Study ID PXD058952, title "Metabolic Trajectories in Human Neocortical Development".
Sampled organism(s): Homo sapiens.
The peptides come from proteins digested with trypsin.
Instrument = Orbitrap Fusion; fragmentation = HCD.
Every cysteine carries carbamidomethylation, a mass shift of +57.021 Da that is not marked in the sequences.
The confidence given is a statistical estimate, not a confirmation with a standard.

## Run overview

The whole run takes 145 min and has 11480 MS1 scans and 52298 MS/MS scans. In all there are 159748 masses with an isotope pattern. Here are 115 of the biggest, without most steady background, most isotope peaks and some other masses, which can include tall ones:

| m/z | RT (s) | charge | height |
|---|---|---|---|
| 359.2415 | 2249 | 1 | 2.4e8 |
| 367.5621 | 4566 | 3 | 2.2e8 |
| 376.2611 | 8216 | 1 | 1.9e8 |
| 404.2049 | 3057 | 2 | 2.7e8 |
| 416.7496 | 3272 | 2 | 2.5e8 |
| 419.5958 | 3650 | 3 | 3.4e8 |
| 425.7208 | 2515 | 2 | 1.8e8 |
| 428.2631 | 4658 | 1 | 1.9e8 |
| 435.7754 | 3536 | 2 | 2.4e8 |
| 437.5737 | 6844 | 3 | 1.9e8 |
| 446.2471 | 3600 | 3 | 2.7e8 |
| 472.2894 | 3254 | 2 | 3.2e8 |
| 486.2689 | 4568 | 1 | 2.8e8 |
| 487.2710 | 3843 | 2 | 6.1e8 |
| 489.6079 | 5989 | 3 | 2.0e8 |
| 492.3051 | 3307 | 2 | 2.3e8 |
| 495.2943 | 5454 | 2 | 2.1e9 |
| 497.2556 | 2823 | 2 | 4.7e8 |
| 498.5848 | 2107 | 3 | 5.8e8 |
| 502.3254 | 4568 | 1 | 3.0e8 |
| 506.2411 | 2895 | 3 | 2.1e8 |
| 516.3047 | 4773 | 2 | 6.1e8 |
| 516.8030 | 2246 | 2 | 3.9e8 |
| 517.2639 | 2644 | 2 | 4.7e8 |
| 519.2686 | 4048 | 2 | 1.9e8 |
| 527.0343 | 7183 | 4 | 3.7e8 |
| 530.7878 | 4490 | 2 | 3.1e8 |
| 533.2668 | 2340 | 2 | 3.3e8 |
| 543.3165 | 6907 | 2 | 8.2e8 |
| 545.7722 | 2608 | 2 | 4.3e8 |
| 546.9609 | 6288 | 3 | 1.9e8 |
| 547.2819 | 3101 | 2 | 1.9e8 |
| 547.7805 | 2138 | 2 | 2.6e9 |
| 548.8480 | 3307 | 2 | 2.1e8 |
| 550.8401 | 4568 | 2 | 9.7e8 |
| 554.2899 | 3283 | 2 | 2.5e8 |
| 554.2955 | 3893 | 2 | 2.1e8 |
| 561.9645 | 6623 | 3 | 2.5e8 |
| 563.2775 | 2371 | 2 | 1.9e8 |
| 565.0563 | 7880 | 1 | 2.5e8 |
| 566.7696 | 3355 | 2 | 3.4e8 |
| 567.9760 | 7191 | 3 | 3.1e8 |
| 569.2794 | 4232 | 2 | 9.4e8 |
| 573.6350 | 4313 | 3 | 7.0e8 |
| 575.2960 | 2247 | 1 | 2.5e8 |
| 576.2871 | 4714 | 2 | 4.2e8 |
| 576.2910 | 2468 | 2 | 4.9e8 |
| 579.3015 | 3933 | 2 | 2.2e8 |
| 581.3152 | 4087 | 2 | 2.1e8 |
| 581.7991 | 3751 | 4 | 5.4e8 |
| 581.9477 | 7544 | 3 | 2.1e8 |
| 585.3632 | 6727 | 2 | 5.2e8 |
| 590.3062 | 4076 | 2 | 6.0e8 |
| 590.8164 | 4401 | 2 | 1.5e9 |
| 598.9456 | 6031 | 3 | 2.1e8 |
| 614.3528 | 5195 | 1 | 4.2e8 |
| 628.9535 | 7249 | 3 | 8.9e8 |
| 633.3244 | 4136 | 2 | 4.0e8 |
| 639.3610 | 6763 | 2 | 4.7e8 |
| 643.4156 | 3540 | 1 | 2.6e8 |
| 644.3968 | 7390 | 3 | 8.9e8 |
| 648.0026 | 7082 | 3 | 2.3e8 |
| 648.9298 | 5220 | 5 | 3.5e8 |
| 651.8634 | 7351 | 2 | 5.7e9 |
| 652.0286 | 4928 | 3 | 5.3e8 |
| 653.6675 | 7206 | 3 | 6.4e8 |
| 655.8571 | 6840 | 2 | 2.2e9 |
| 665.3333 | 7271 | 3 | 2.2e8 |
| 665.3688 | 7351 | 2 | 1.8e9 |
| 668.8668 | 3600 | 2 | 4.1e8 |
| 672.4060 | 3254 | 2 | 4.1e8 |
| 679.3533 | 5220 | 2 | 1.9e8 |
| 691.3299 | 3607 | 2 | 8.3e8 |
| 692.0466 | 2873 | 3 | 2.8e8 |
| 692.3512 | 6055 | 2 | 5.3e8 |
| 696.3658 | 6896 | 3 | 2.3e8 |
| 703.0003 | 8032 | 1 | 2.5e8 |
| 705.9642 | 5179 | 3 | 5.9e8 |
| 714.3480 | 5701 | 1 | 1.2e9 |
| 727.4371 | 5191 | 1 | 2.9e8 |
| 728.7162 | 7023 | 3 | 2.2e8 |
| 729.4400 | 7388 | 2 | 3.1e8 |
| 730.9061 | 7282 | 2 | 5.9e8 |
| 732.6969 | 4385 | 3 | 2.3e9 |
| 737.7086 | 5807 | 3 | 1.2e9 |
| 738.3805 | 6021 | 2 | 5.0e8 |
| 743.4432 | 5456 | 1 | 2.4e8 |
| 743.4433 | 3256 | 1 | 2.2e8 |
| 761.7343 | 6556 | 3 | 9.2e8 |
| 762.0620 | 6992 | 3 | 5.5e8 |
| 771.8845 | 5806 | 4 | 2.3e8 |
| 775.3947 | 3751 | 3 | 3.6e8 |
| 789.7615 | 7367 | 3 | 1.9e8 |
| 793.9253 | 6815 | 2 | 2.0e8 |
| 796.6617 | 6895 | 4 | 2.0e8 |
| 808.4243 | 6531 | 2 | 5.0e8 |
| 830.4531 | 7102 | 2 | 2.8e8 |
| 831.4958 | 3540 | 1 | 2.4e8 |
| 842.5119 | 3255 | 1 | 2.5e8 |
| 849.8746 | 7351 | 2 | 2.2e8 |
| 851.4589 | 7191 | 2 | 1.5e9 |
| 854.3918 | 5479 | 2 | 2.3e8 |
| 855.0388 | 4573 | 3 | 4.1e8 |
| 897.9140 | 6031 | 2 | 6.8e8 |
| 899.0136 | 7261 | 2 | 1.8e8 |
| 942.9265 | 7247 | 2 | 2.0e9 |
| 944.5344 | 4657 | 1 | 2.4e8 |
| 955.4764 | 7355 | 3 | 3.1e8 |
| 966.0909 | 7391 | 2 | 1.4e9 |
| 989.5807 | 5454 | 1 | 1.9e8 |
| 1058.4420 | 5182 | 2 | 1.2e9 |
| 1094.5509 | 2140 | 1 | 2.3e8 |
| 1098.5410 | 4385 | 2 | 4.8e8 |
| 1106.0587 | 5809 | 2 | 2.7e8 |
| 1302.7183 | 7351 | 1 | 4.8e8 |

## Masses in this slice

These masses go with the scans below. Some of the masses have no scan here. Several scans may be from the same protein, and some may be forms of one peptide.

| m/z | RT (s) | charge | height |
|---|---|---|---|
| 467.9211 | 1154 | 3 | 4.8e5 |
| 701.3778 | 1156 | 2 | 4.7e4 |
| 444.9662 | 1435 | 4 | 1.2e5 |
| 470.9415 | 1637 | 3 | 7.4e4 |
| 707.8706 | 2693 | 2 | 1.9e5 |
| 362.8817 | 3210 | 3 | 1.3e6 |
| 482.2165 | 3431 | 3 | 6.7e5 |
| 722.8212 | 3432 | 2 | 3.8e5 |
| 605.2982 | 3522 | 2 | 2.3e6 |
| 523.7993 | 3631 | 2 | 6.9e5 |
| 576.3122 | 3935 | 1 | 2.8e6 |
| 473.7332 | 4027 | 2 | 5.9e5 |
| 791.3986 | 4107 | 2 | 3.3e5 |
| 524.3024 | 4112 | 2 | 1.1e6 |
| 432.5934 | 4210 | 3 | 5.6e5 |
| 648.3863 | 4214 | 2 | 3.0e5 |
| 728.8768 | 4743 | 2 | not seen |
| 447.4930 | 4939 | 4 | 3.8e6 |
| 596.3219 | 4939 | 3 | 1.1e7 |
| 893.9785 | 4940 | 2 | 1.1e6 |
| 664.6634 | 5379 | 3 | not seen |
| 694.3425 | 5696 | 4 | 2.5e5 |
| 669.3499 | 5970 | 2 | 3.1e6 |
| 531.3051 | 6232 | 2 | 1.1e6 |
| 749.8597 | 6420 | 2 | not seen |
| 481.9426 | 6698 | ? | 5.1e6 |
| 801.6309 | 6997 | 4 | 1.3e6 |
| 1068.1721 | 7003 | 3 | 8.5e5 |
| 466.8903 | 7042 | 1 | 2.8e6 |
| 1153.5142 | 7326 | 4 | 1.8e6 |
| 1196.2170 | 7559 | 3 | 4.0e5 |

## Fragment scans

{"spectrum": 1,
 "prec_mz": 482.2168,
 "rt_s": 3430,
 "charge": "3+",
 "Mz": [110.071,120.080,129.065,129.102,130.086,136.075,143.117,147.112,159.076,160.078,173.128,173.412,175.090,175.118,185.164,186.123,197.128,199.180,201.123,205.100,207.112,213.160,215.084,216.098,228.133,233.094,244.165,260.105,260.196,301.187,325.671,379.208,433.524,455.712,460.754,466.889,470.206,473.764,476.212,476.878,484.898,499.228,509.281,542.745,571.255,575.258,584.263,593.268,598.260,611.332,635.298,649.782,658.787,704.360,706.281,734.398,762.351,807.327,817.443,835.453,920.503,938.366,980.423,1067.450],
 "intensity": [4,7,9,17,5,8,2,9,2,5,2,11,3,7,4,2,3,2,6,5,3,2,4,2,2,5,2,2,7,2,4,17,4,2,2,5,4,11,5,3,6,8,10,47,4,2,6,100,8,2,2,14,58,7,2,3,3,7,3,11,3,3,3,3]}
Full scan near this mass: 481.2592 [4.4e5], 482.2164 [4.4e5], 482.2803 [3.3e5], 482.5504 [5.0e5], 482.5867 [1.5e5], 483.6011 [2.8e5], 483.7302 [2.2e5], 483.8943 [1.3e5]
Best match: GAMTSSMERDFGR
Confidence: 0.99
Protein: Myelin expression factor 2 (MYEF2, Q9P2K5)
Fragment annotation: 175.118 -> y1+ +R; 379.208 -> y3+ +FG; 325.671 -> y5++ +RD; 455.712 -> y7++ +ME; 499.228 -> y8++ +S; 542.745 -> y9++ +S; 593.268 -> y10++ +T; 658.787 -> y11++ +M; 129.065 -> b2+ +GA; 260.105 -> b3+ +M; 762.351 -> y6-NH3+; 980.423 -> y8-NH3+; 1067.450 -> y9-NH3+; 584.263 -> y10-H2O++; 649.782 -> y11-H2O++; 205.100 -> int(MT-CO); 215.084 -> int(MT-H2O); 233.094 -> int(MT); 120.080 -> immonium F

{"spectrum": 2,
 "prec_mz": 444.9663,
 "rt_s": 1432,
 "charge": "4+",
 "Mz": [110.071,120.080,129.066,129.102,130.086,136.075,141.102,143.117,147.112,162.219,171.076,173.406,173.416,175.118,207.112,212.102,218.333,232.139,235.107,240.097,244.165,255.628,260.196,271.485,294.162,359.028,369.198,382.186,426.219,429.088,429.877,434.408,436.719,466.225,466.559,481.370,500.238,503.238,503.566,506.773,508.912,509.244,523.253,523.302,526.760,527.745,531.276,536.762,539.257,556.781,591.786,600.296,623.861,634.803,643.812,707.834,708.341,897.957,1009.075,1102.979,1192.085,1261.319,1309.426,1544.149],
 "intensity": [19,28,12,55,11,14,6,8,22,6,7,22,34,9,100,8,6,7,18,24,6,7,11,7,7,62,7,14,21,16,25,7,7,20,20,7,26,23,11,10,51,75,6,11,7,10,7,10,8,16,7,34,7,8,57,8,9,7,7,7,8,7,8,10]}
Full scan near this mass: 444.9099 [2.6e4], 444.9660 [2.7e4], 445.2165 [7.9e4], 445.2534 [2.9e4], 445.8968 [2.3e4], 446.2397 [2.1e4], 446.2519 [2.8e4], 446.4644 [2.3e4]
Best match: SFQQSSLSRDSQGHGR
Confidence: 0.99
Protein: Matrin-3 (MATR3, P43243)
Fragment annotation: 175.118 -> y1+ +R; 232.139 -> y2+ +G; 369.198 -> y3+ +H; 426.219 -> y4+ +G; 500.238 -> y9++; 556.781 -> y10++ +L; 600.296 -> y11++ +S; 643.812 -> y12++ +S; 707.834 -> y13++ +Q; 235.107 -> b2+ +SF; 591.786 -> y11-NH3++; 634.803 -> y12-H2O++; 207.112 -> a2+; 110.071 -> immonium H; 120.080 -> immonium F; 708.341 -> y13++ isotope

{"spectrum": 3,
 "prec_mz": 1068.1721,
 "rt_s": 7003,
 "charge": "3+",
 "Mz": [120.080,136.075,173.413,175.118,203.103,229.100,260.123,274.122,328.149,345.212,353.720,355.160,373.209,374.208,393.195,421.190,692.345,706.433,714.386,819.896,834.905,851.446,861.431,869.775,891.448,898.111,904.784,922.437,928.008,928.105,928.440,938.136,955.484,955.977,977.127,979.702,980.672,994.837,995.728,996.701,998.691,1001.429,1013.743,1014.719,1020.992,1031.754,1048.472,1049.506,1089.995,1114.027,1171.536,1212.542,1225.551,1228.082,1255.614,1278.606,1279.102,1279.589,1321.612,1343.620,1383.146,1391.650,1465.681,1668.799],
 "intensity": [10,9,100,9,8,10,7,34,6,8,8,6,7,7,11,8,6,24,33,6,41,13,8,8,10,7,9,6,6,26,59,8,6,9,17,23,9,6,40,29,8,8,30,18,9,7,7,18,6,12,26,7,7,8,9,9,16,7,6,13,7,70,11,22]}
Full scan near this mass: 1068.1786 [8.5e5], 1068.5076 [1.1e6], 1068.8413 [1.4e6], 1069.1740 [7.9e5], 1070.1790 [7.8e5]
Best match: AAMFPETLDEGMQIPSTQFDAAHPTNVQR
Confidence: 0.99
Protein: Catenin beta-1 (CTNNB1, P35222)
Fragment annotation: 175.118 -> y1+ +R; 714.386 -> y6+; 851.446 -> y7+ +H; 1255.614 -> y11+; 692.345 -> y12++ +Q; 1668.799 -> y15+ +PST; 834.905 -> y15++; 891.448 -> y16++ +I; 955.484 -> y17++ +Q; 1020.992 -> y18++ +M; 1049.506 -> y19++ +G; 1114.027 -> y20++ +E; 1171.536 -> y21++ +D; 1228.082 -> y22++ +L; 1278.606 -> y23++ +T; 1391.650 -> y25++ +PE; 977.127 -> y26+++ +F; 274.122 -> b3+ +AAM; 421.190 -> b4+ +F; 1383.146 -> y25-NH3++; 393.195 -> a4+; 328.149 -> int(PET); 120.080 -> immonium F; 1279.102 -> y23++ isotope

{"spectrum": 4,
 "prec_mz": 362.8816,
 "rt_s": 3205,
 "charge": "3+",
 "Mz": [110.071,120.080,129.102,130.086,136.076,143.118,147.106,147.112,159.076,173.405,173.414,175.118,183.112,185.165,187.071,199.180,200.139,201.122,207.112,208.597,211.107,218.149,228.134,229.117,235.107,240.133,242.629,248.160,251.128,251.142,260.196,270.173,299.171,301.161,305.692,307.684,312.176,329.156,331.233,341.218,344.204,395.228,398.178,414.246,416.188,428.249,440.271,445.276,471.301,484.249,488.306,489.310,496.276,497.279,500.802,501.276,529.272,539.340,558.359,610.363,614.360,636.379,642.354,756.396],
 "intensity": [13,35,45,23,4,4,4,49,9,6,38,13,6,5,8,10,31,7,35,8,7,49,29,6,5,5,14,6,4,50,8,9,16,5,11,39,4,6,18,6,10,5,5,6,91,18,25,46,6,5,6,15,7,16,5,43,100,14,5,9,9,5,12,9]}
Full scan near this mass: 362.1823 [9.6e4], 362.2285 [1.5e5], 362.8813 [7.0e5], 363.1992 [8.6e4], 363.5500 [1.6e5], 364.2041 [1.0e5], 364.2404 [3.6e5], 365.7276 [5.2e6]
Best match: SGRDLINLAK
Confidence: 0.99
Protein: rRNA 2'-O-methyltransferase fibrillarin (FBL, P22087)
Fragment annotation: 147.112 -> y1+ +K; 218.149 -> y2+ +A; 331.233 -> y3+ +L; 445.276 -> y4+ +N; 558.359 -> y5+ +I; 301.161 -> b3+ +SGR; 416.188 -> b4+ +D; 208.597 -> b4++; 529.272 -> b5+ +L; 642.354 -> b6+ +I; 756.396 -> b7+ +N; 129.102 -> y1-H2O+; 130.086 -> y1-NH3+; 200.139 -> y2-H2O+; 201.122 -> y2-NH3+; 428.249 -> y4-NH3+; 398.178 -> b4-H2O+; 501.276 -> a5+; 614.360 -> a6+; 299.171 -> int(NLA); 329.156 -> int(GRD); 341.218 -> int(LIN)

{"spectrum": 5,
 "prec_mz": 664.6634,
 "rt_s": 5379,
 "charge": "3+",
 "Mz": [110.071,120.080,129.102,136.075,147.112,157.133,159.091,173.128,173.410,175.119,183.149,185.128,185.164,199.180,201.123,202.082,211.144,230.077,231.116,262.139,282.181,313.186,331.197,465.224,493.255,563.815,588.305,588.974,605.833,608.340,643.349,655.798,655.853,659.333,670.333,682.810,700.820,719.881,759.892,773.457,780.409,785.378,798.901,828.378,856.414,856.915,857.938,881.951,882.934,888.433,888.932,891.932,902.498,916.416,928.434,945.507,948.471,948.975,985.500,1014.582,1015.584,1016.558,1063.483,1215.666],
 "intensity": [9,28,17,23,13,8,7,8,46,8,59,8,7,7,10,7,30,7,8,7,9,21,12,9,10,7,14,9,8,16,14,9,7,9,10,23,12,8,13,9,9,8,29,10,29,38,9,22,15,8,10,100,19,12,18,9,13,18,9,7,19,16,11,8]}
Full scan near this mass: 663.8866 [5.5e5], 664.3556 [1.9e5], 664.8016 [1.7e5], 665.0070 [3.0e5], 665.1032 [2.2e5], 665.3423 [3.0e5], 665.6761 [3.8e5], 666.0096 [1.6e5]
Best match: NDPFTSDPFTKNPSLPSK
Confidence: 0.90
Protein: Epidermal growth factor receptor substrate 15-like 1 (EPS15L1, Q9UBC2)
Fragment annotation: 147.112 -> y1+ +K; 331.197 -> y3+ +PS; 1215.666 -> y11+; 608.340 -> y11++; 759.892 -> y14++ +TSD; 881.951 -> y16++ +PF; 588.305 -> y16+++; 230.077 -> b2+ +ND; 682.810 -> b12++; 129.102 -> y1-H2O+; 313.186 -> y3-H2O+; 202.082 -> a2+; 120.080 -> immonium F

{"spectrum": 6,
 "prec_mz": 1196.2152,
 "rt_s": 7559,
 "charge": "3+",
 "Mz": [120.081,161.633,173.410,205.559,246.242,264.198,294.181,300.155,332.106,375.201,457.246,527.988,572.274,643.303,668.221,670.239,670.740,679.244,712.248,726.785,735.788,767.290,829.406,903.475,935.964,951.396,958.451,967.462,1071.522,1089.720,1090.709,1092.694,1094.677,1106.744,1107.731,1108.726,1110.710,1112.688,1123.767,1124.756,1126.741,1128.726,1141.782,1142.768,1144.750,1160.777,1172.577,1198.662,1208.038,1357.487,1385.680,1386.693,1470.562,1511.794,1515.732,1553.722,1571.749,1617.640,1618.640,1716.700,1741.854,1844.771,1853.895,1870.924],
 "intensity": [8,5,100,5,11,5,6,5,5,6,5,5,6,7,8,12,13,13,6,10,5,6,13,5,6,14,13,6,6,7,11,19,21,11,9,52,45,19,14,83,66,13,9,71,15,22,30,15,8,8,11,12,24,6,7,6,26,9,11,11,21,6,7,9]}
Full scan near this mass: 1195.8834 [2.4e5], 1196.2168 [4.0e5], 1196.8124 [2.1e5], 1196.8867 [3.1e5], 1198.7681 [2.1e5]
Best match: HDSEQDNSDNNTIFVQGLGENVTIESVADYFK selected as M+1
Confidence: 0.90
Protein: RNA-binding protein FUS (FUS, P35637)
Fragment annotation: 294.181 -> y2+ +FK; 457.246 -> y3+ +Y; 572.274 -> y4+ +D; 643.303 -> y5+ +A; 829.406 -> y7+ +SV; 958.451 -> y8+ +E; 1071.522 -> y9+ +I; 1172.577 -> y10+ +T; 1385.680 -> y12+ +NV; 1571.749 -> y14+ +GE; 1741.854 -> y16+ +GL; 712.248 -> b6+; 1357.487 -> b12+; 679.244 -> b12++; 1470.562 -> b13+ +I; 735.788 -> b13++; 1617.640 -> b14+ +F; 1716.700 -> b15+ +V; 1844.771 -> b16+ +Q; 951.396 -> b17++ +G; 1553.722 -> y14-H2O+; 670.239 -> b12-H2O++; 670.740 -> b12-NH3++; 726.785 -> b13-H2O++; 300.155 -> int(LGE); 332.106 -> int(DSE); 375.201 -> int(FVQ); 120.081 -> immonium F; 1386.693 -> y12+ isotope; 1618.640 -> b14+ isotope

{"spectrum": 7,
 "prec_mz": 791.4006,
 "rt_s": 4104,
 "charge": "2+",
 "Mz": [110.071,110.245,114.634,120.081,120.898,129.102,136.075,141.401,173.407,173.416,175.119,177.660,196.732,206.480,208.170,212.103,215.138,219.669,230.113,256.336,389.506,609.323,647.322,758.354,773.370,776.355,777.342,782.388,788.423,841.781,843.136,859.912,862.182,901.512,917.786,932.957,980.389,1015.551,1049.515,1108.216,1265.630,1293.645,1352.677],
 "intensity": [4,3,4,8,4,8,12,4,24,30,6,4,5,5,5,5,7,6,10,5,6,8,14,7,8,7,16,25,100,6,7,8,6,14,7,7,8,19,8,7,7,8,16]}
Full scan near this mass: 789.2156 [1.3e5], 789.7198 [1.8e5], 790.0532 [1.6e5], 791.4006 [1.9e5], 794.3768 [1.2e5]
Best match: QTSSYNIPASASISR
Confidence: 0.90
Protein: Plexin-A2 (PLXNA2, O75051)
Fragment annotation: 175.119 -> y1+ +R; 788.423 -> y8+; 901.512 -> y9+ +I; 1015.551 -> y10+ +N; 1352.677 -> y13+ +SSY; 230.113 -> b2+ +QT; 212.103 -> b2-H2O+; 776.355 -> b7-H2O+; 777.342 -> b7-NH3+; 782.388 -> parent-H2O++; 136.075 -> immonium Y

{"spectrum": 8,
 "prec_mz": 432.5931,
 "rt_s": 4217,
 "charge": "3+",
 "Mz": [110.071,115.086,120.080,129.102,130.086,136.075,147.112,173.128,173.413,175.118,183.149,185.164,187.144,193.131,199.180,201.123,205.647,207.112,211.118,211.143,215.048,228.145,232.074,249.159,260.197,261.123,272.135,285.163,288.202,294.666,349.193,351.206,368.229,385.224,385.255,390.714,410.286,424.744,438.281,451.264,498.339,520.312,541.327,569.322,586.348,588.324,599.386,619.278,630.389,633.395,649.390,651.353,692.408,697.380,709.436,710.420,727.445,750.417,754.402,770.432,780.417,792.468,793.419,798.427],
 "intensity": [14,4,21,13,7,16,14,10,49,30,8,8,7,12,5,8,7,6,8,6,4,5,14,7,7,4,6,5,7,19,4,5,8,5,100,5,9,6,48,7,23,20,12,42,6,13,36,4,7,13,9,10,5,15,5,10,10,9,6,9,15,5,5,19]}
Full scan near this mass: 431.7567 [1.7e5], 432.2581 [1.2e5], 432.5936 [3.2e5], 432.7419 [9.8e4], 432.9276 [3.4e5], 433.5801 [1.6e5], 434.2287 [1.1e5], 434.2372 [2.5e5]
Best match: ARPLMQTLPLR
Confidence: 0.99
Protein: Echinoderm microtubule-associated protein-like 1 (EML1, O00423)
Fragment annotation: 175.118 -> y1+ +R; 288.202 -> y2+ +L; 385.255 -> y3+ +P; 193.131 -> y3++; 498.339 -> y4+ +L; 599.386 -> y5+ +T; 727.445 -> y6+ +Q; 228.145 -> b2+ +AR; 438.281 -> b4+ +PL; 569.322 -> b5+ +M; 285.163 -> b5++; 697.380 -> b6+ +Q; 349.193 -> b6++; 798.427 -> b7+ +T; 368.229 -> y3-NH3+; 709.436 -> y6-H2O+; 710.420 -> y6-NH3+; 211.118 -> b2-NH3+; 780.417 -> b7-H2O+; 390.714 -> b7-H2O++; 410.286 -> a4+; 541.327 -> a5+; 770.432 -> a7+; 183.149 -> int(PL-CO); 211.143 -> int(PL)

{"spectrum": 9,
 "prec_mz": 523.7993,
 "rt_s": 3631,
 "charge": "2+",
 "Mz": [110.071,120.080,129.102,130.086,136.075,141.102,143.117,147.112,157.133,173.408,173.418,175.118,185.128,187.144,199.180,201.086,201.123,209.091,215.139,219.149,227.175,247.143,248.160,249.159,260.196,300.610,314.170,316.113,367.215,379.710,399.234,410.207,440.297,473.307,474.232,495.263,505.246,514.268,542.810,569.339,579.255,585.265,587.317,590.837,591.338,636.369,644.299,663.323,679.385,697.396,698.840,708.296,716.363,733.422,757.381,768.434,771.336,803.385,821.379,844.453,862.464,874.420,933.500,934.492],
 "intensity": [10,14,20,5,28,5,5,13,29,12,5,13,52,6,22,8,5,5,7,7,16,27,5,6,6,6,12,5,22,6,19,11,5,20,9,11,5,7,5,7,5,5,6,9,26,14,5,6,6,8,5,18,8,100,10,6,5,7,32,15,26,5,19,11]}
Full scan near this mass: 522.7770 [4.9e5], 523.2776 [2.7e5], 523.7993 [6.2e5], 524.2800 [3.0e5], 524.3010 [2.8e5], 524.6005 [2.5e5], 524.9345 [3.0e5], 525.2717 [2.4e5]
Best match: LAEPYGK[Formyl]IK
Confidence: 0.90
Protein: Matrin-3 (MATR3, P43243)
Fragment annotation: 147.112 -> y1+ +K; 260.196 -> y2+ +I; 473.307 -> y4+ +GK[Formyl]; 636.369 -> y5+ +Y; 733.422 -> y6+ +P; 367.215 -> y6++; 862.464 -> y7+ +E; 933.500 -> y8+ +A; 185.128 -> b2+ +LA; 314.170 -> b3+ +E; 129.102 -> y1-H2O+; 130.086 -> y1-NH3+; 844.453 -> y7-H2O+; 157.133 -> a2+; 201.086 -> int(AE); 474.232 -> int(PYGK[Formyl]); 587.317 -> int(PYGK[Formyl]I); 136.075 -> immonium Y

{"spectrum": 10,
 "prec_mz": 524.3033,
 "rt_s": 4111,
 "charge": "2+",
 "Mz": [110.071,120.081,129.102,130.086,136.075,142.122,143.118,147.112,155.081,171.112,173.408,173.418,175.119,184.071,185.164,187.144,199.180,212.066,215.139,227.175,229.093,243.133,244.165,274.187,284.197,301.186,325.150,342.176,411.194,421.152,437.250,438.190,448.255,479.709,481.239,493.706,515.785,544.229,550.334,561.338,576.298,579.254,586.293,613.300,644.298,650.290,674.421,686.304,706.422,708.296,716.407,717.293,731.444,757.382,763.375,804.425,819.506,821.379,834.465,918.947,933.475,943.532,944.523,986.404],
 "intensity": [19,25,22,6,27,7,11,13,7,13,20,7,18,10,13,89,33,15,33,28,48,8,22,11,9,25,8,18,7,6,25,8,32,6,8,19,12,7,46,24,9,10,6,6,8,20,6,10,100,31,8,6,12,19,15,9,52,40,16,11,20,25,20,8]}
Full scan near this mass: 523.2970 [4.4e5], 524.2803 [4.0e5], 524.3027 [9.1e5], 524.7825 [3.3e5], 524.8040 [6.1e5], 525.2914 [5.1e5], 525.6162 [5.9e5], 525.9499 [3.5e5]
Best match: NNIK[Formyl]LYVR
Confidence: 0.90
Protein: Heat shock protein HSP 90-alpha (HSP90AA1, P07900) (or a close relative)
Fragment annotation: 175.119 -> y1+ +R; 274.187 -> y2+ +V; 437.250 -> y3+ +Y; 550.334 -> y4+ +L; 706.422 -> y5+ +K[Formyl]; 819.506 -> y6+ +I; 229.093 -> b2+ +NN; 342.176 -> b3+ +I; 212.066 -> b2-NH3+; 325.150 -> b3-NH3+; 481.239 -> b4-NH3+; 757.382 -> b6-NH3+; 515.785 -> parent-NH3++; 136.075 -> immonium Y

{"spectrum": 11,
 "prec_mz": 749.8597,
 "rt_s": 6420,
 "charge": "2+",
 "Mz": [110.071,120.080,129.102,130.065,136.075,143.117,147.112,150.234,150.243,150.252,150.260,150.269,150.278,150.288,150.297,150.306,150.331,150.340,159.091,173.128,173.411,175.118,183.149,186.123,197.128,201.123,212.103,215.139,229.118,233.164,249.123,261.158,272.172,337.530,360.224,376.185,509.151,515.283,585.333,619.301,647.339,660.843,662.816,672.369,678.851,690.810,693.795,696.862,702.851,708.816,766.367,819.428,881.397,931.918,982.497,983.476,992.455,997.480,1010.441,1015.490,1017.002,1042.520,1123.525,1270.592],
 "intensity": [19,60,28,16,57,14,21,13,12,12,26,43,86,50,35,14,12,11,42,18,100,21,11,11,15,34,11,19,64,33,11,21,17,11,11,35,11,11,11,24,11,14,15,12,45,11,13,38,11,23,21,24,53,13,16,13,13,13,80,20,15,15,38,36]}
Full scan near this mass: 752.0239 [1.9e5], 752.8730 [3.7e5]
Best match: VEFLEDFGSDVNK
Confidence: 0.99
Protein: Pre-mRNA-processing factor 39 (PRPF39, Q86UA1)
Fragment annotation: 147.112 -> y1+ +K; 261.158 -> y2+ +N; 360.224 -> y3+ +V; 619.301 -> y6+ +GSD; 766.367 -> y7+ +F; 881.397 -> y8+ +D; 1010.441 -> y9+ +E; 1123.525 -> y10+ +L; 1270.592 -> y11+ +F; 229.118 -> b2+ +VE; 376.185 -> b3+ +F; 129.102 -> y1-H2O+; 201.123 -> a2+; 120.080 -> immonium F

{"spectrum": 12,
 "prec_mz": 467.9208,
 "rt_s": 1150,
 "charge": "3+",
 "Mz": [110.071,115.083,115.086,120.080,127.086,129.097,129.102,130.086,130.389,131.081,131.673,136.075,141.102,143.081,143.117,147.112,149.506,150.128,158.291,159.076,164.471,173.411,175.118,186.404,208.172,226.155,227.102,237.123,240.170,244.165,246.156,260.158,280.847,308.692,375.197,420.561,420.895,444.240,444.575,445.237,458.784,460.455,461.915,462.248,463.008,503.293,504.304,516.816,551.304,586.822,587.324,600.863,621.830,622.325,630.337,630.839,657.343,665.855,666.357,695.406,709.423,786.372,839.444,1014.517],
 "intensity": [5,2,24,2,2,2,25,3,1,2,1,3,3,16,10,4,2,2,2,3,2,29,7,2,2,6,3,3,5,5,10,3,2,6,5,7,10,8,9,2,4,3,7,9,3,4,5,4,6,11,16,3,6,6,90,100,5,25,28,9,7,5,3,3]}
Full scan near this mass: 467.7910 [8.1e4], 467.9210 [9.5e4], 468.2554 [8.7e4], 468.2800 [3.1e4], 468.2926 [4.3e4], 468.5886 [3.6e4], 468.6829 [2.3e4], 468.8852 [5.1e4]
Best match: AASAAREELKEAR
Confidence: 0.99
Protein: Lamin-B2 (LMNB2, Q03252)
Fragment annotation: 175.118 -> y1+ +R; 246.156 -> y2+ +A; 375.197 -> y3+ +E; 503.293 -> y4+ +K; 308.692 -> y5++ +L; 551.304 -> y9++; 586.822 -> y10++ +A; 630.337 -> y11++ +S; 420.561 -> y11+++; 665.855 -> y12++ +A; 444.240 -> y12+++; 143.081 -> b2+ +AA; 786.372 -> b8+; 621.830 -> y11-NH3++; 115.086 -> a2+; 461.915 -> parent-H2O+++; 420.895 -> y11+++ isotope; 444.575 -> y12+++ isotope; 462.248 -> parent-H2O+++ isotope; 587.324 -> y10++ isotope; 630.839 -> y11++ isotope; 666.357 -> y12++ isotope

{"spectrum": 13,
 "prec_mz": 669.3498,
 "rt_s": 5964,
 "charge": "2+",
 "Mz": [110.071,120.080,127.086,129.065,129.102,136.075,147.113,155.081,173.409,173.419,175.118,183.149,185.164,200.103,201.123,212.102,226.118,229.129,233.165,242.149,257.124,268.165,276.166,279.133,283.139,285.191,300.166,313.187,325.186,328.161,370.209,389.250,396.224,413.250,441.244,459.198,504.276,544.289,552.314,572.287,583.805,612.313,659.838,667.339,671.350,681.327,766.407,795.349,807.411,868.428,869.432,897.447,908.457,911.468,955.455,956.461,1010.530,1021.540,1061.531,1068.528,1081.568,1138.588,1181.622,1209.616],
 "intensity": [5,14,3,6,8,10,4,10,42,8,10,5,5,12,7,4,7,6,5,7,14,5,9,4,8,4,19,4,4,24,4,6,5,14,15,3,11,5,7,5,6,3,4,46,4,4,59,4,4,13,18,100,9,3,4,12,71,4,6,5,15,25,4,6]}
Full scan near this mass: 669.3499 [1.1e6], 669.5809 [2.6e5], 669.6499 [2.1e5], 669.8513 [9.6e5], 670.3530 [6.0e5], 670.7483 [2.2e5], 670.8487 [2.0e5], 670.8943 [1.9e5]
Best match: GAAGALMVYDITR
Confidence: 0.99
Protein: Ras-related protein Rab-14 (RAB14, P61106)
Fragment annotation: 175.118 -> y1+ +R; 276.166 -> y2+ +T; 389.250 -> y3+ +I; 504.276 -> y4+ +D; 667.339 -> y5+ +Y; 766.407 -> y6+ +V; 897.447 -> y7+ +M; 1010.530 -> y8+ +L; 1081.568 -> y9+ +A; 1138.588 -> y10+ +G; 1209.616 -> y11+ +A; 129.065 -> b2+ +GA; 200.103 -> b3+ +A; 257.124 -> b4+ +G; 328.161 -> b5+ +A; 441.244 -> b6+ +L; 572.287 -> b7+ +M; 671.350 -> b8+ +V; 229.129 -> a4+; 300.166 -> a5+; 413.250 -> a6+; 544.289 -> a7+; 242.149 -> int(GAL); 313.187 -> int(AGAL); 136.075 -> immonium Y

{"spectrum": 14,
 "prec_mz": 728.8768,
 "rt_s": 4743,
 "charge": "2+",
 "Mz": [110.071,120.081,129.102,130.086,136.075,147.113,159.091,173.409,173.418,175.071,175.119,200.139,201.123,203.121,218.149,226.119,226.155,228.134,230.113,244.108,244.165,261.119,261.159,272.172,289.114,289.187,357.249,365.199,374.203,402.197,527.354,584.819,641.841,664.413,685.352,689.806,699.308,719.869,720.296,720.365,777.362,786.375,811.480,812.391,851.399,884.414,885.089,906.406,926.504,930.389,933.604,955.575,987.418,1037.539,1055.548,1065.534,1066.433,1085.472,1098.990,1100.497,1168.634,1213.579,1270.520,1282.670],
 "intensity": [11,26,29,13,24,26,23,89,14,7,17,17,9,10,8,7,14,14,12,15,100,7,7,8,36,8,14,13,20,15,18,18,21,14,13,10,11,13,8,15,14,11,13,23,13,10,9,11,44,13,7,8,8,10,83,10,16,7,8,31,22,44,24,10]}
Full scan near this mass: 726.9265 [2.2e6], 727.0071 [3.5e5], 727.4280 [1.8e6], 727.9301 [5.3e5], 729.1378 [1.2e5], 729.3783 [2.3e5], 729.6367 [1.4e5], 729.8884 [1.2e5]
Best match: SSNIEDFHGLLPK
Confidence: 0.99
Protein: Matrin-3 (MATR3, P43243)
Fragment annotation: 147.113 -> y1+ +K; 244.165 -> y2+ +P; 357.249 -> y3+ +L; 527.354 -> y5+ +GL; 664.413 -> y6+ +H; 811.480 -> y7+ +F; 926.504 -> y8+ +D; 1055.548 -> y9+ +E; 1168.634 -> y10+ +I; 584.819 -> y10++; 1282.670 -> y11+ +N; 641.841 -> y11++; 685.352 -> y12++ +S; 175.071 -> b2+ +SS; 289.114 -> b3+ +N; 402.197 -> b4+ +I; 930.389 -> b8+; 987.418 -> b9+ +G; 1100.497 -> b10+ +L; 1213.579 -> b11+ +L; 129.102 -> y1-H2O+; 130.086 -> y1-NH3+; 226.155 -> y2-H2O+; 1037.539 -> y9-H2O+; 261.119 -> a3+; 374.203 -> a4+; 719.869 -> parent-H2O++; 720.365 -> parent-NH3++; 200.139 -> int(NI-CO); 228.134 -> int(NI); 110.071 -> immonium H; 120.081 -> immonium F

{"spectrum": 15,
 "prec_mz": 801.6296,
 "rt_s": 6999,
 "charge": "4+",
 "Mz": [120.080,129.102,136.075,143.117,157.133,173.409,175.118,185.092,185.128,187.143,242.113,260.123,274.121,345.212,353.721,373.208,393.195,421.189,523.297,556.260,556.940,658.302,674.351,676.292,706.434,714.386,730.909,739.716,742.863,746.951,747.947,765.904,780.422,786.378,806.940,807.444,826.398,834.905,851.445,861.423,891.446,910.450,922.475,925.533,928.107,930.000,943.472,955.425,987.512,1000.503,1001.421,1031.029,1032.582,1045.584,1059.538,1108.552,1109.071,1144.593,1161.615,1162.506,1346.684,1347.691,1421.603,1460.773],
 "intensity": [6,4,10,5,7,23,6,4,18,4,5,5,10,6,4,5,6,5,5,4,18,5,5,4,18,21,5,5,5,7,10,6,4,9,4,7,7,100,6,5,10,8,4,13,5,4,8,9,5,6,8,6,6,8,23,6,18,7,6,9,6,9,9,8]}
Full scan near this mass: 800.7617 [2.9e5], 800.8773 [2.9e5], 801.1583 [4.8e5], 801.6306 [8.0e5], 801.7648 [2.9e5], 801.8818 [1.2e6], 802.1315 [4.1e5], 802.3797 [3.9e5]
Best match: AAMFPETLDEGMQIPSTQFDAAHPTNVQR selected as M+1
Confidence: 0.90
Protein: Catenin beta-1 (CTNNB1, P35222)
Fragment annotation: 175.118 -> y1+ +R; 714.386 -> y6+; 851.445 -> y7+ +H; 922.475 -> y8+ +A; 1108.552 -> y10+ +DA; 742.863 -> y13++ +TQF; 786.378 -> y14++ +S; 834.905 -> y15++ +P; 556.940 -> y15+++; 891.446 -> y16++ +I; 928.107 -> y25+++; 274.121 -> b3+ +AAM; 421.189 -> b4+ +F; 861.423 -> b8+; 1162.506 -> b11+ +DEG; 1421.603 -> b13+ +MQ; 826.398 -> y15-NH3++; 393.195 -> a4+; 185.092 -> int(PS); 556.260 -> int(PETLD); 676.292 -> int(PSTQFD); 120.080 -> immonium F

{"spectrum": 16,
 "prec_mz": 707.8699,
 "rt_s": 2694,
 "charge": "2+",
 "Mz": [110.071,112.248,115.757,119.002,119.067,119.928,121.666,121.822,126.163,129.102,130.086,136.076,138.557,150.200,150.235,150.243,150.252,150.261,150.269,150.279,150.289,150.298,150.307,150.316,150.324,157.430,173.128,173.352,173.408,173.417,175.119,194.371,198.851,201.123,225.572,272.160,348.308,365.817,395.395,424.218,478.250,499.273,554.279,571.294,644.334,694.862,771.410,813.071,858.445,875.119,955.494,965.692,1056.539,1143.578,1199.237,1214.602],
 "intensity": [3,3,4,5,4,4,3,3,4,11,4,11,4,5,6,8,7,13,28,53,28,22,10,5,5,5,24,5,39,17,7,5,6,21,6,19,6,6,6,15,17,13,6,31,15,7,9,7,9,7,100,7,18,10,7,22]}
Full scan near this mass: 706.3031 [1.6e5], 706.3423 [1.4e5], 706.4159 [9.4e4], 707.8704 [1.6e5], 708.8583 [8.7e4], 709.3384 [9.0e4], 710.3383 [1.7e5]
Best match: TVASTPSSLPQGNR
Confidence: 0.99
Protein: Cortactin-binding protein 2 (CTTNBP2, Q8WZ74)
Fragment annotation: 175.119 -> y1+ +R; 571.294 -> y5+; 771.410 -> y7+ +SL; 858.445 -> y8+ +S; 955.494 -> y9+ +P; 478.250 -> y9++; 1056.539 -> y10+ +T; 1143.578 -> y11+ +S; 1214.602 -> y12+ +A; 201.123 -> b2+ +TV; 272.160 -> b3+ +A; 173.128 -> a2+

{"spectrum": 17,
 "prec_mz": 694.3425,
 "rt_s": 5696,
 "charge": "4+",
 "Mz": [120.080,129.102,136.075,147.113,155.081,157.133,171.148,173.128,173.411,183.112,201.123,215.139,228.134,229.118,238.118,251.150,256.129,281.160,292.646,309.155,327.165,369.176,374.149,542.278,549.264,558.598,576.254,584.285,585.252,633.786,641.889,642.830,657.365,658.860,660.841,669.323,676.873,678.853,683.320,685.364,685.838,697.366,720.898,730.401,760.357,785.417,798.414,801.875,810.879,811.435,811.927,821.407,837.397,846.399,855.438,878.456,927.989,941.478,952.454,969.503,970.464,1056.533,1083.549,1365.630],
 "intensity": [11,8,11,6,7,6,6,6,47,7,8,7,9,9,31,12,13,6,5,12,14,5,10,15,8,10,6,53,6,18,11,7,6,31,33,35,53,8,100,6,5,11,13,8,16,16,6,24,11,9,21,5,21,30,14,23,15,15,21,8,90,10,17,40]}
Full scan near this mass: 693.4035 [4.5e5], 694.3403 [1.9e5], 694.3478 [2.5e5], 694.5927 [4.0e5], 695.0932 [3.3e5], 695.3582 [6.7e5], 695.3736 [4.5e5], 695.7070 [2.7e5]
Best match: LHMSQHYQSGPVPGTAIN[Deamidated]GTLPLSHM
Confidence: 0.99
Protein: Transcription factor SOX-2 (SOX2, P48431)
Fragment annotation: 374.149 -> y3+ +SHM; 584.285 -> y5+ +PL; 292.646 -> y5++; 697.366 -> y6+ +L; 798.414 -> y7+ +T; 855.438 -> y8+ +G; 970.464 -> y9+ +N[Deamidated]; 1083.549 -> y10+ +I; 542.278 -> y10++; 251.150 -> b2+ +LH; 633.786 -> b11++; 1365.630 -> b12+ +V; 683.320 -> b12++; 760.357 -> b14++ +PG; 810.879 -> b15++ +T; 846.399 -> b16++ +A; 952.454 -> y9-H2O+; 576.254 -> b10-H2O++; 801.875 -> b15-H2O++; 837.397 -> b16-H2O++; 155.081 -> int(GP); 173.128 -> int(LS-CO); 183.112 -> int(LS-H2O); 201.123 -> int(LS); 215.139 -> int(TL); 229.118 -> int(IN[Deamidated]); 238.118 -> int(PGT-H2O); 256.129 -> int(PGT); 327.165 -> int(PGTA); 136.075 -> immonium Y

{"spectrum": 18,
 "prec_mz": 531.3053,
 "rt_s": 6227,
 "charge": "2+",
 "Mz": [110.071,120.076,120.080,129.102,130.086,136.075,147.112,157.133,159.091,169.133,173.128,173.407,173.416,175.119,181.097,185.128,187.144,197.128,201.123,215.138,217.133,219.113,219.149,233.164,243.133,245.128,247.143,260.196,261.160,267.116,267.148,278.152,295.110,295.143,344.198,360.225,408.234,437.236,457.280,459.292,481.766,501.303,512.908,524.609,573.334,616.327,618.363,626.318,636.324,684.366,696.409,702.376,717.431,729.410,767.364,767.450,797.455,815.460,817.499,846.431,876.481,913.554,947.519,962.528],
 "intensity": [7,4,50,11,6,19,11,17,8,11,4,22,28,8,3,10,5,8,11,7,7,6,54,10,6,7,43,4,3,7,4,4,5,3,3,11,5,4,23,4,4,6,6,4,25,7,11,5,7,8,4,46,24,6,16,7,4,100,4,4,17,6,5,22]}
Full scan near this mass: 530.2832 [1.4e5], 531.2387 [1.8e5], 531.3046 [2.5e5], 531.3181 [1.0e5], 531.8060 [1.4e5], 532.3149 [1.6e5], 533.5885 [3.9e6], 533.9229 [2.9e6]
Best match: LAFLDPISGK selected as M+1
Confidence: 0.80
Protein: Bromodomain and WD repeat-containing protein 3 (BRWD3, Q6RI45), if the peptide is right
Fragment annotation: 147.112 -> y1+ +K; 501.303 -> y5+; 616.327 -> y6+ +D; 729.410 -> y7+ +L; 876.481 -> y8+ +F; 947.519 -> y9+ +A; 185.128 -> b2+ +LA; 129.102 -> y1-H2O+; 130.086 -> y1-NH3+; 157.133 -> a2+; 120.080 -> immonium F

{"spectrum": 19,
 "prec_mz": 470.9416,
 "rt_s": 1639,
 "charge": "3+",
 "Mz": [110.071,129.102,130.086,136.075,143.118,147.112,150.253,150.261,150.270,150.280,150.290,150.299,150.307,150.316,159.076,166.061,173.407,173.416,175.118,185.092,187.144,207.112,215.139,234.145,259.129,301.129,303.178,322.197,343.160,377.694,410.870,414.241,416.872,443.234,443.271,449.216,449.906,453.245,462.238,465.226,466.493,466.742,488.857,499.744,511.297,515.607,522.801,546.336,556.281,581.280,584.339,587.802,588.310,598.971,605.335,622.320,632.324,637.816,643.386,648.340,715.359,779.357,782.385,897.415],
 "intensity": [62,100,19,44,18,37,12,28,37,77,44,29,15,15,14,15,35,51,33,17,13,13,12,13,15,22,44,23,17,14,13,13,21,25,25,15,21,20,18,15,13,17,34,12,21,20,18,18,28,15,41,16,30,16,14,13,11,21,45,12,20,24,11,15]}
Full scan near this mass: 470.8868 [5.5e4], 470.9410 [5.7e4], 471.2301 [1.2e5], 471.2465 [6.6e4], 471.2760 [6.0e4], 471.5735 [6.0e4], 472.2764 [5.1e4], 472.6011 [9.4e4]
Best match: KPTGSLPSPSGVRK
Confidence: 0.90
Protein: Echinoderm microtubule-associated protein-like 1 (EML1, O00423)
Fragment annotation: 147.112 -> y1+ +K; 546.336 -> y5+; 643.386 -> y6+ +P; 322.197 -> y6++; 414.241 -> y8++ +PS; 584.339 -> b6+; 129.102 -> y1-H2O+; 130.086 -> y1-NH3+; 453.245 -> b5-H2O+

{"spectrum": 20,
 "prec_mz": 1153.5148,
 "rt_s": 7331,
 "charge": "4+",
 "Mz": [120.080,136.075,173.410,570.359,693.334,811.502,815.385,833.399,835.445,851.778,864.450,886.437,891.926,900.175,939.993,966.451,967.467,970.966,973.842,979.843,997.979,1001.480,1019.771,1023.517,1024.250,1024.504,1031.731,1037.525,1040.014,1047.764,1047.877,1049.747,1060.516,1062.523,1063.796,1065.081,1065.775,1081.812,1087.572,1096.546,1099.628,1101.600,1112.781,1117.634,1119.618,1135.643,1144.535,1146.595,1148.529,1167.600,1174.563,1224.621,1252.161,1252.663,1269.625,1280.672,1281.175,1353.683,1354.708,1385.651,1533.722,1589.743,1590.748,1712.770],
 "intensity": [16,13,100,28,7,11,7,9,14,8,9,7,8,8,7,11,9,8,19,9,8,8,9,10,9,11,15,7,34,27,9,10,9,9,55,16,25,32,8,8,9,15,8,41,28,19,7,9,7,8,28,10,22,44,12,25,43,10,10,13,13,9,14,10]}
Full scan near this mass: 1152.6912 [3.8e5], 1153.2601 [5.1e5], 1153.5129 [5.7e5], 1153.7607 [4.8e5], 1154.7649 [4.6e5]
Best match: no confident match

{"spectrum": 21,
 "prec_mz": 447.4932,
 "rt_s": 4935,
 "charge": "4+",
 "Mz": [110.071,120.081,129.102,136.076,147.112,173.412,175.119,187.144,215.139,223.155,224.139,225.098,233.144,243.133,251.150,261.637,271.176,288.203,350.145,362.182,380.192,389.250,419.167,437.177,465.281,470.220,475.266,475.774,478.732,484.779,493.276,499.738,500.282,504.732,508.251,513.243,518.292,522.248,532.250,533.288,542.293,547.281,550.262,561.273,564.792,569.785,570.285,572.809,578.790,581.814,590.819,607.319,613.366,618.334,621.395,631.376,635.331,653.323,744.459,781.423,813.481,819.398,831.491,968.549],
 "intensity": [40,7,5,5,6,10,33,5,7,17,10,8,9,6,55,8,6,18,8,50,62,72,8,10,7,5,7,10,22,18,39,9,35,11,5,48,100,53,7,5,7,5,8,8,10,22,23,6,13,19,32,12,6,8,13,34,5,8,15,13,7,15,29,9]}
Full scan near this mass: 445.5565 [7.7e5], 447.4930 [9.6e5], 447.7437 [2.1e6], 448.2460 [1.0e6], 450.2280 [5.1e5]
Best match: HLEINPDHSIIETLR
Confidence: 0.99
Protein: Heat shock protein HSP 90-alpha (HSP90AA1, P07900)
Fragment annotation: 175.119 -> y1+ +R; 288.203 -> y2+ +L; 389.250 -> y3+ +T; 518.292 -> y4+ +E; 631.376 -> y5+ +I; 744.459 -> y6+ +I; 831.491 -> y7+ +S; 968.549 -> y8+ +H; 484.779 -> y8++; 542.293 -> y9++ +D; 590.819 -> y10++ +P; 251.150 -> b2+ +HL; 380.192 -> b3+ +E; 493.276 -> b4+ +I; 607.319 -> b5+ +N; 819.398 -> b7+ +PD; 478.732 -> b8++ +H; 522.248 -> b9++ +S; 578.790 -> b10++ +I; 635.331 -> b11++ +I; 271.176 -> y2-NH3+; 500.282 -> y4-H2O+; 613.366 -> y5-H2O+; 813.481 -> y7-H2O+; 475.774 -> y8-H2O++; 533.288 -> y9-H2O++; 581.814 -> y10-H2O++; 362.182 -> b3-H2O+; 475.266 -> b4-H2O+; 470.220 -> b8-NH3++; 513.243 -> b9-H2O++; 569.785 -> b10-H2O++; 223.155 -> a2+; 465.281 -> a4+; 187.144 -> int(TL-CO); 215.139 -> int(TL); 225.098 -> int(HS); 243.133 -> int(LE); 350.145 -> int(PDH); 437.177 -> int(PDHS); 550.262 -> int(PDHSI); 110.071 -> immonium H; 570.285 -> b10-H2O++ isotope

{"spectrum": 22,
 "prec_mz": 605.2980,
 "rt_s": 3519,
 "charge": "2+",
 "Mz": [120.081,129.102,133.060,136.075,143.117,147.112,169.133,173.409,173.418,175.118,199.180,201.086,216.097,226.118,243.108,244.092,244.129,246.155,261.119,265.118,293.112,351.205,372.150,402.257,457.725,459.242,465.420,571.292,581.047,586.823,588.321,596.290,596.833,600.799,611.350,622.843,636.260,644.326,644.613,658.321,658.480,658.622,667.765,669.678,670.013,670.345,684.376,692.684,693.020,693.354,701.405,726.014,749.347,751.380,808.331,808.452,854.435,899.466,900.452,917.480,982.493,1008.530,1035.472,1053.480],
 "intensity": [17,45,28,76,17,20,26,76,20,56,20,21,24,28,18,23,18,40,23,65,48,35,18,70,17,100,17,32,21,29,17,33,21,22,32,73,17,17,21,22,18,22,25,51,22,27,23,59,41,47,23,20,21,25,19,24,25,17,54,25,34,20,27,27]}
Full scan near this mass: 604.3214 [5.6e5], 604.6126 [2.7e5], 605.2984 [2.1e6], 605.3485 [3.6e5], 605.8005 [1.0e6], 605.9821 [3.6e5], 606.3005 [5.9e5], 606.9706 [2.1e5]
Best match: YESELADARR
Confidence: 0.98
Protein: Lamin-B2 (LMNB2, Q03252)
Fragment annotation: 175.118 -> y1+ +R; 402.257 -> y3+ +AR; 588.321 -> y5+ +AD; 701.405 -> y6+ +L; 351.205 -> y6++; 917.480 -> y8+ +SE; 459.242 -> y8++; 293.112 -> b2+ +YE; 808.331 -> b7+; 1035.472 -> b9+ +AR; 571.292 -> y5-NH3+; 684.376 -> y6-NH3+; 899.466 -> y8-H2O+; 900.452 -> y8-NH3+; 265.118 -> a2+; 596.290 -> parent-H2O++; 136.075 -> immonium Y

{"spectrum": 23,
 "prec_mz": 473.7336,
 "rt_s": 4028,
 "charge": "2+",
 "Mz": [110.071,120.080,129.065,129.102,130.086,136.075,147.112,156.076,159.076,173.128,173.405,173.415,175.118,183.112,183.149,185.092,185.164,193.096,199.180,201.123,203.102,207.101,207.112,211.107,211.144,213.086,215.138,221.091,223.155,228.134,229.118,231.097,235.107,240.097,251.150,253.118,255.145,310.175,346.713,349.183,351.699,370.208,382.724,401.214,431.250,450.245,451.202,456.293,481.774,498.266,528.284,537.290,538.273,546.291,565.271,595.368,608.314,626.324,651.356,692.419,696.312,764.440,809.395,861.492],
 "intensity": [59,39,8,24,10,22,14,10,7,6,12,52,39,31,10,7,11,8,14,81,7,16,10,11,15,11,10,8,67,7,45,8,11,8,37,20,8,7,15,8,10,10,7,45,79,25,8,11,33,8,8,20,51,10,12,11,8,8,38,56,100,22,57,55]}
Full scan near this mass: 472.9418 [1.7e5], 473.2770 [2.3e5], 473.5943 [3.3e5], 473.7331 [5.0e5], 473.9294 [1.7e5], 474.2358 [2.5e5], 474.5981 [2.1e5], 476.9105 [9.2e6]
Best match: HIMDFQR
Confidence: 0.98
Protein: Matrin-3 (MATR3, P43243)
Fragment annotation: 175.118 -> y1+ +R; 450.245 -> y3+ +FQ; 565.271 -> y4+ +D; 696.312 -> y5+ +M; 809.395 -> y6+ +I; 251.150 -> b2+ +HI; 223.155 -> a2+; 110.071 -> immonium H; 120.080 -> immonium F

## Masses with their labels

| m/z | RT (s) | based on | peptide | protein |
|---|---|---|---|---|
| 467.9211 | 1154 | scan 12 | AASAAREELKEAR | LMNB2 |
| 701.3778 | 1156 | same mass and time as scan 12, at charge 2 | AASAAREELKEAR | LMNB2 |
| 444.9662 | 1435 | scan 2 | SFQQSSLSRDSQGHGR | MATR3 |
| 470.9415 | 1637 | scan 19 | KPTGSLPSPSGVRK | EML1 |
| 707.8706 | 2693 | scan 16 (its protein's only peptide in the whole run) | TVASTPSSLPQGNR | CTTNBP2 (rests on one peptide) |
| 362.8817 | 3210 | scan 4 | SGRDLINLAK | FBL |
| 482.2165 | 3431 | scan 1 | GAMTSSMERDFGR | MYEF2 |
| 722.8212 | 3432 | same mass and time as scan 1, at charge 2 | GAMTSSMERDFGR | MYEF2 |
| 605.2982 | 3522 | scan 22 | YESELADARR | LMNB2 |
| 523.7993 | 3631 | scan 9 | LAEPYGK[Formyl]IK | MATR3 |
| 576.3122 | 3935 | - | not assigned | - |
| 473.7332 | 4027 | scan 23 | HIMDFQR | MATR3 |
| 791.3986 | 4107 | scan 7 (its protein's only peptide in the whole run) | QTSSYNIPASASISR | PLXNA2 (rests on one peptide) |
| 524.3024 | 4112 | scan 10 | NNIK[Formyl]LYVR | HSP90AA1 (or a close relative) |
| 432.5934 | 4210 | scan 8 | ARPLMQTLPLR | EML1 |
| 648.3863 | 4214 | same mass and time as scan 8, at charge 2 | ARPLMQTLPLR | EML1 |
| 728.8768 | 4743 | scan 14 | SSNIEDFHGLLPK | MATR3 |
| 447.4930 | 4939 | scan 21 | HLEINPDHSIIETLR | HSP90AA1 |
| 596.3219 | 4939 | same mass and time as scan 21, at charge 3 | HLEINPDHSIIETLR | HSP90AA1 |
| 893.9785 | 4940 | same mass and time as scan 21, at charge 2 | HLEINPDHSIIETLR | HSP90AA1 |
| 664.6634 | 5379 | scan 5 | NDPFTSDPFTKNPSLPSK | EPS15L1 |
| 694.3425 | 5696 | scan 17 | LHMSQHYQSGPVPGTAIN[Deamidated]GTLPLSHM | SOX2 |
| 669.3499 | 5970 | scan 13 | GAAGALMVYDITR | RAB14 |
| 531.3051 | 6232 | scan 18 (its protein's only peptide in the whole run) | LAFLDPISGK selected as M+1 (uncertain) | BRWD3, if the peptide is right (rests on one peptide) |
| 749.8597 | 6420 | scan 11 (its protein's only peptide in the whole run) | VEFLEDFGSDVNK | PRPF39 (rests on one peptide) |
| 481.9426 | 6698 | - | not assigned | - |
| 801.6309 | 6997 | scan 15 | AAMFPETLDEGMQIPSTQFDAAHPTNVQR selected as M+1 | CTNNB1 |
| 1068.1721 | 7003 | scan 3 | AAMFPETLDEGMQIPSTQFDAAHPTNVQR | CTNNB1 |
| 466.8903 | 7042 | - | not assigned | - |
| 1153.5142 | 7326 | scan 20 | not assigned | - |
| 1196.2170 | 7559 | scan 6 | HDSEQDNSDNNTIFVQGLGENVTIESVADYFK selected as M+1 | FUS |

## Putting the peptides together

- Scans 2, 9, 14 and 23: 4 peptides of Matrin-3 (MATR3, P43243). These scans cover residues 4-19, 275-287, 401-407 and 516-524 of its 847 residues.
- Scans 8 and 19: 2 peptides of Echinoderm microtubule-associated protein-like 1 (EML1, O00423). These scans cover residues 84-94 and 106-119 of its 815 residues.
- Scans 10 and 21: 2 peptides of Heat shock protein HSP 90-alpha (HSP90AA1, P07900). These scans cover residues 359-366 and 633-647 of its 732 residues. 1 of the peptides could also come from a close relative.
- Scans 12 and 22: 2 peptides of Lamin-B2 (LMNB2, Q03252). These scans cover residues 96-105 and 299-311 of its 620 residues.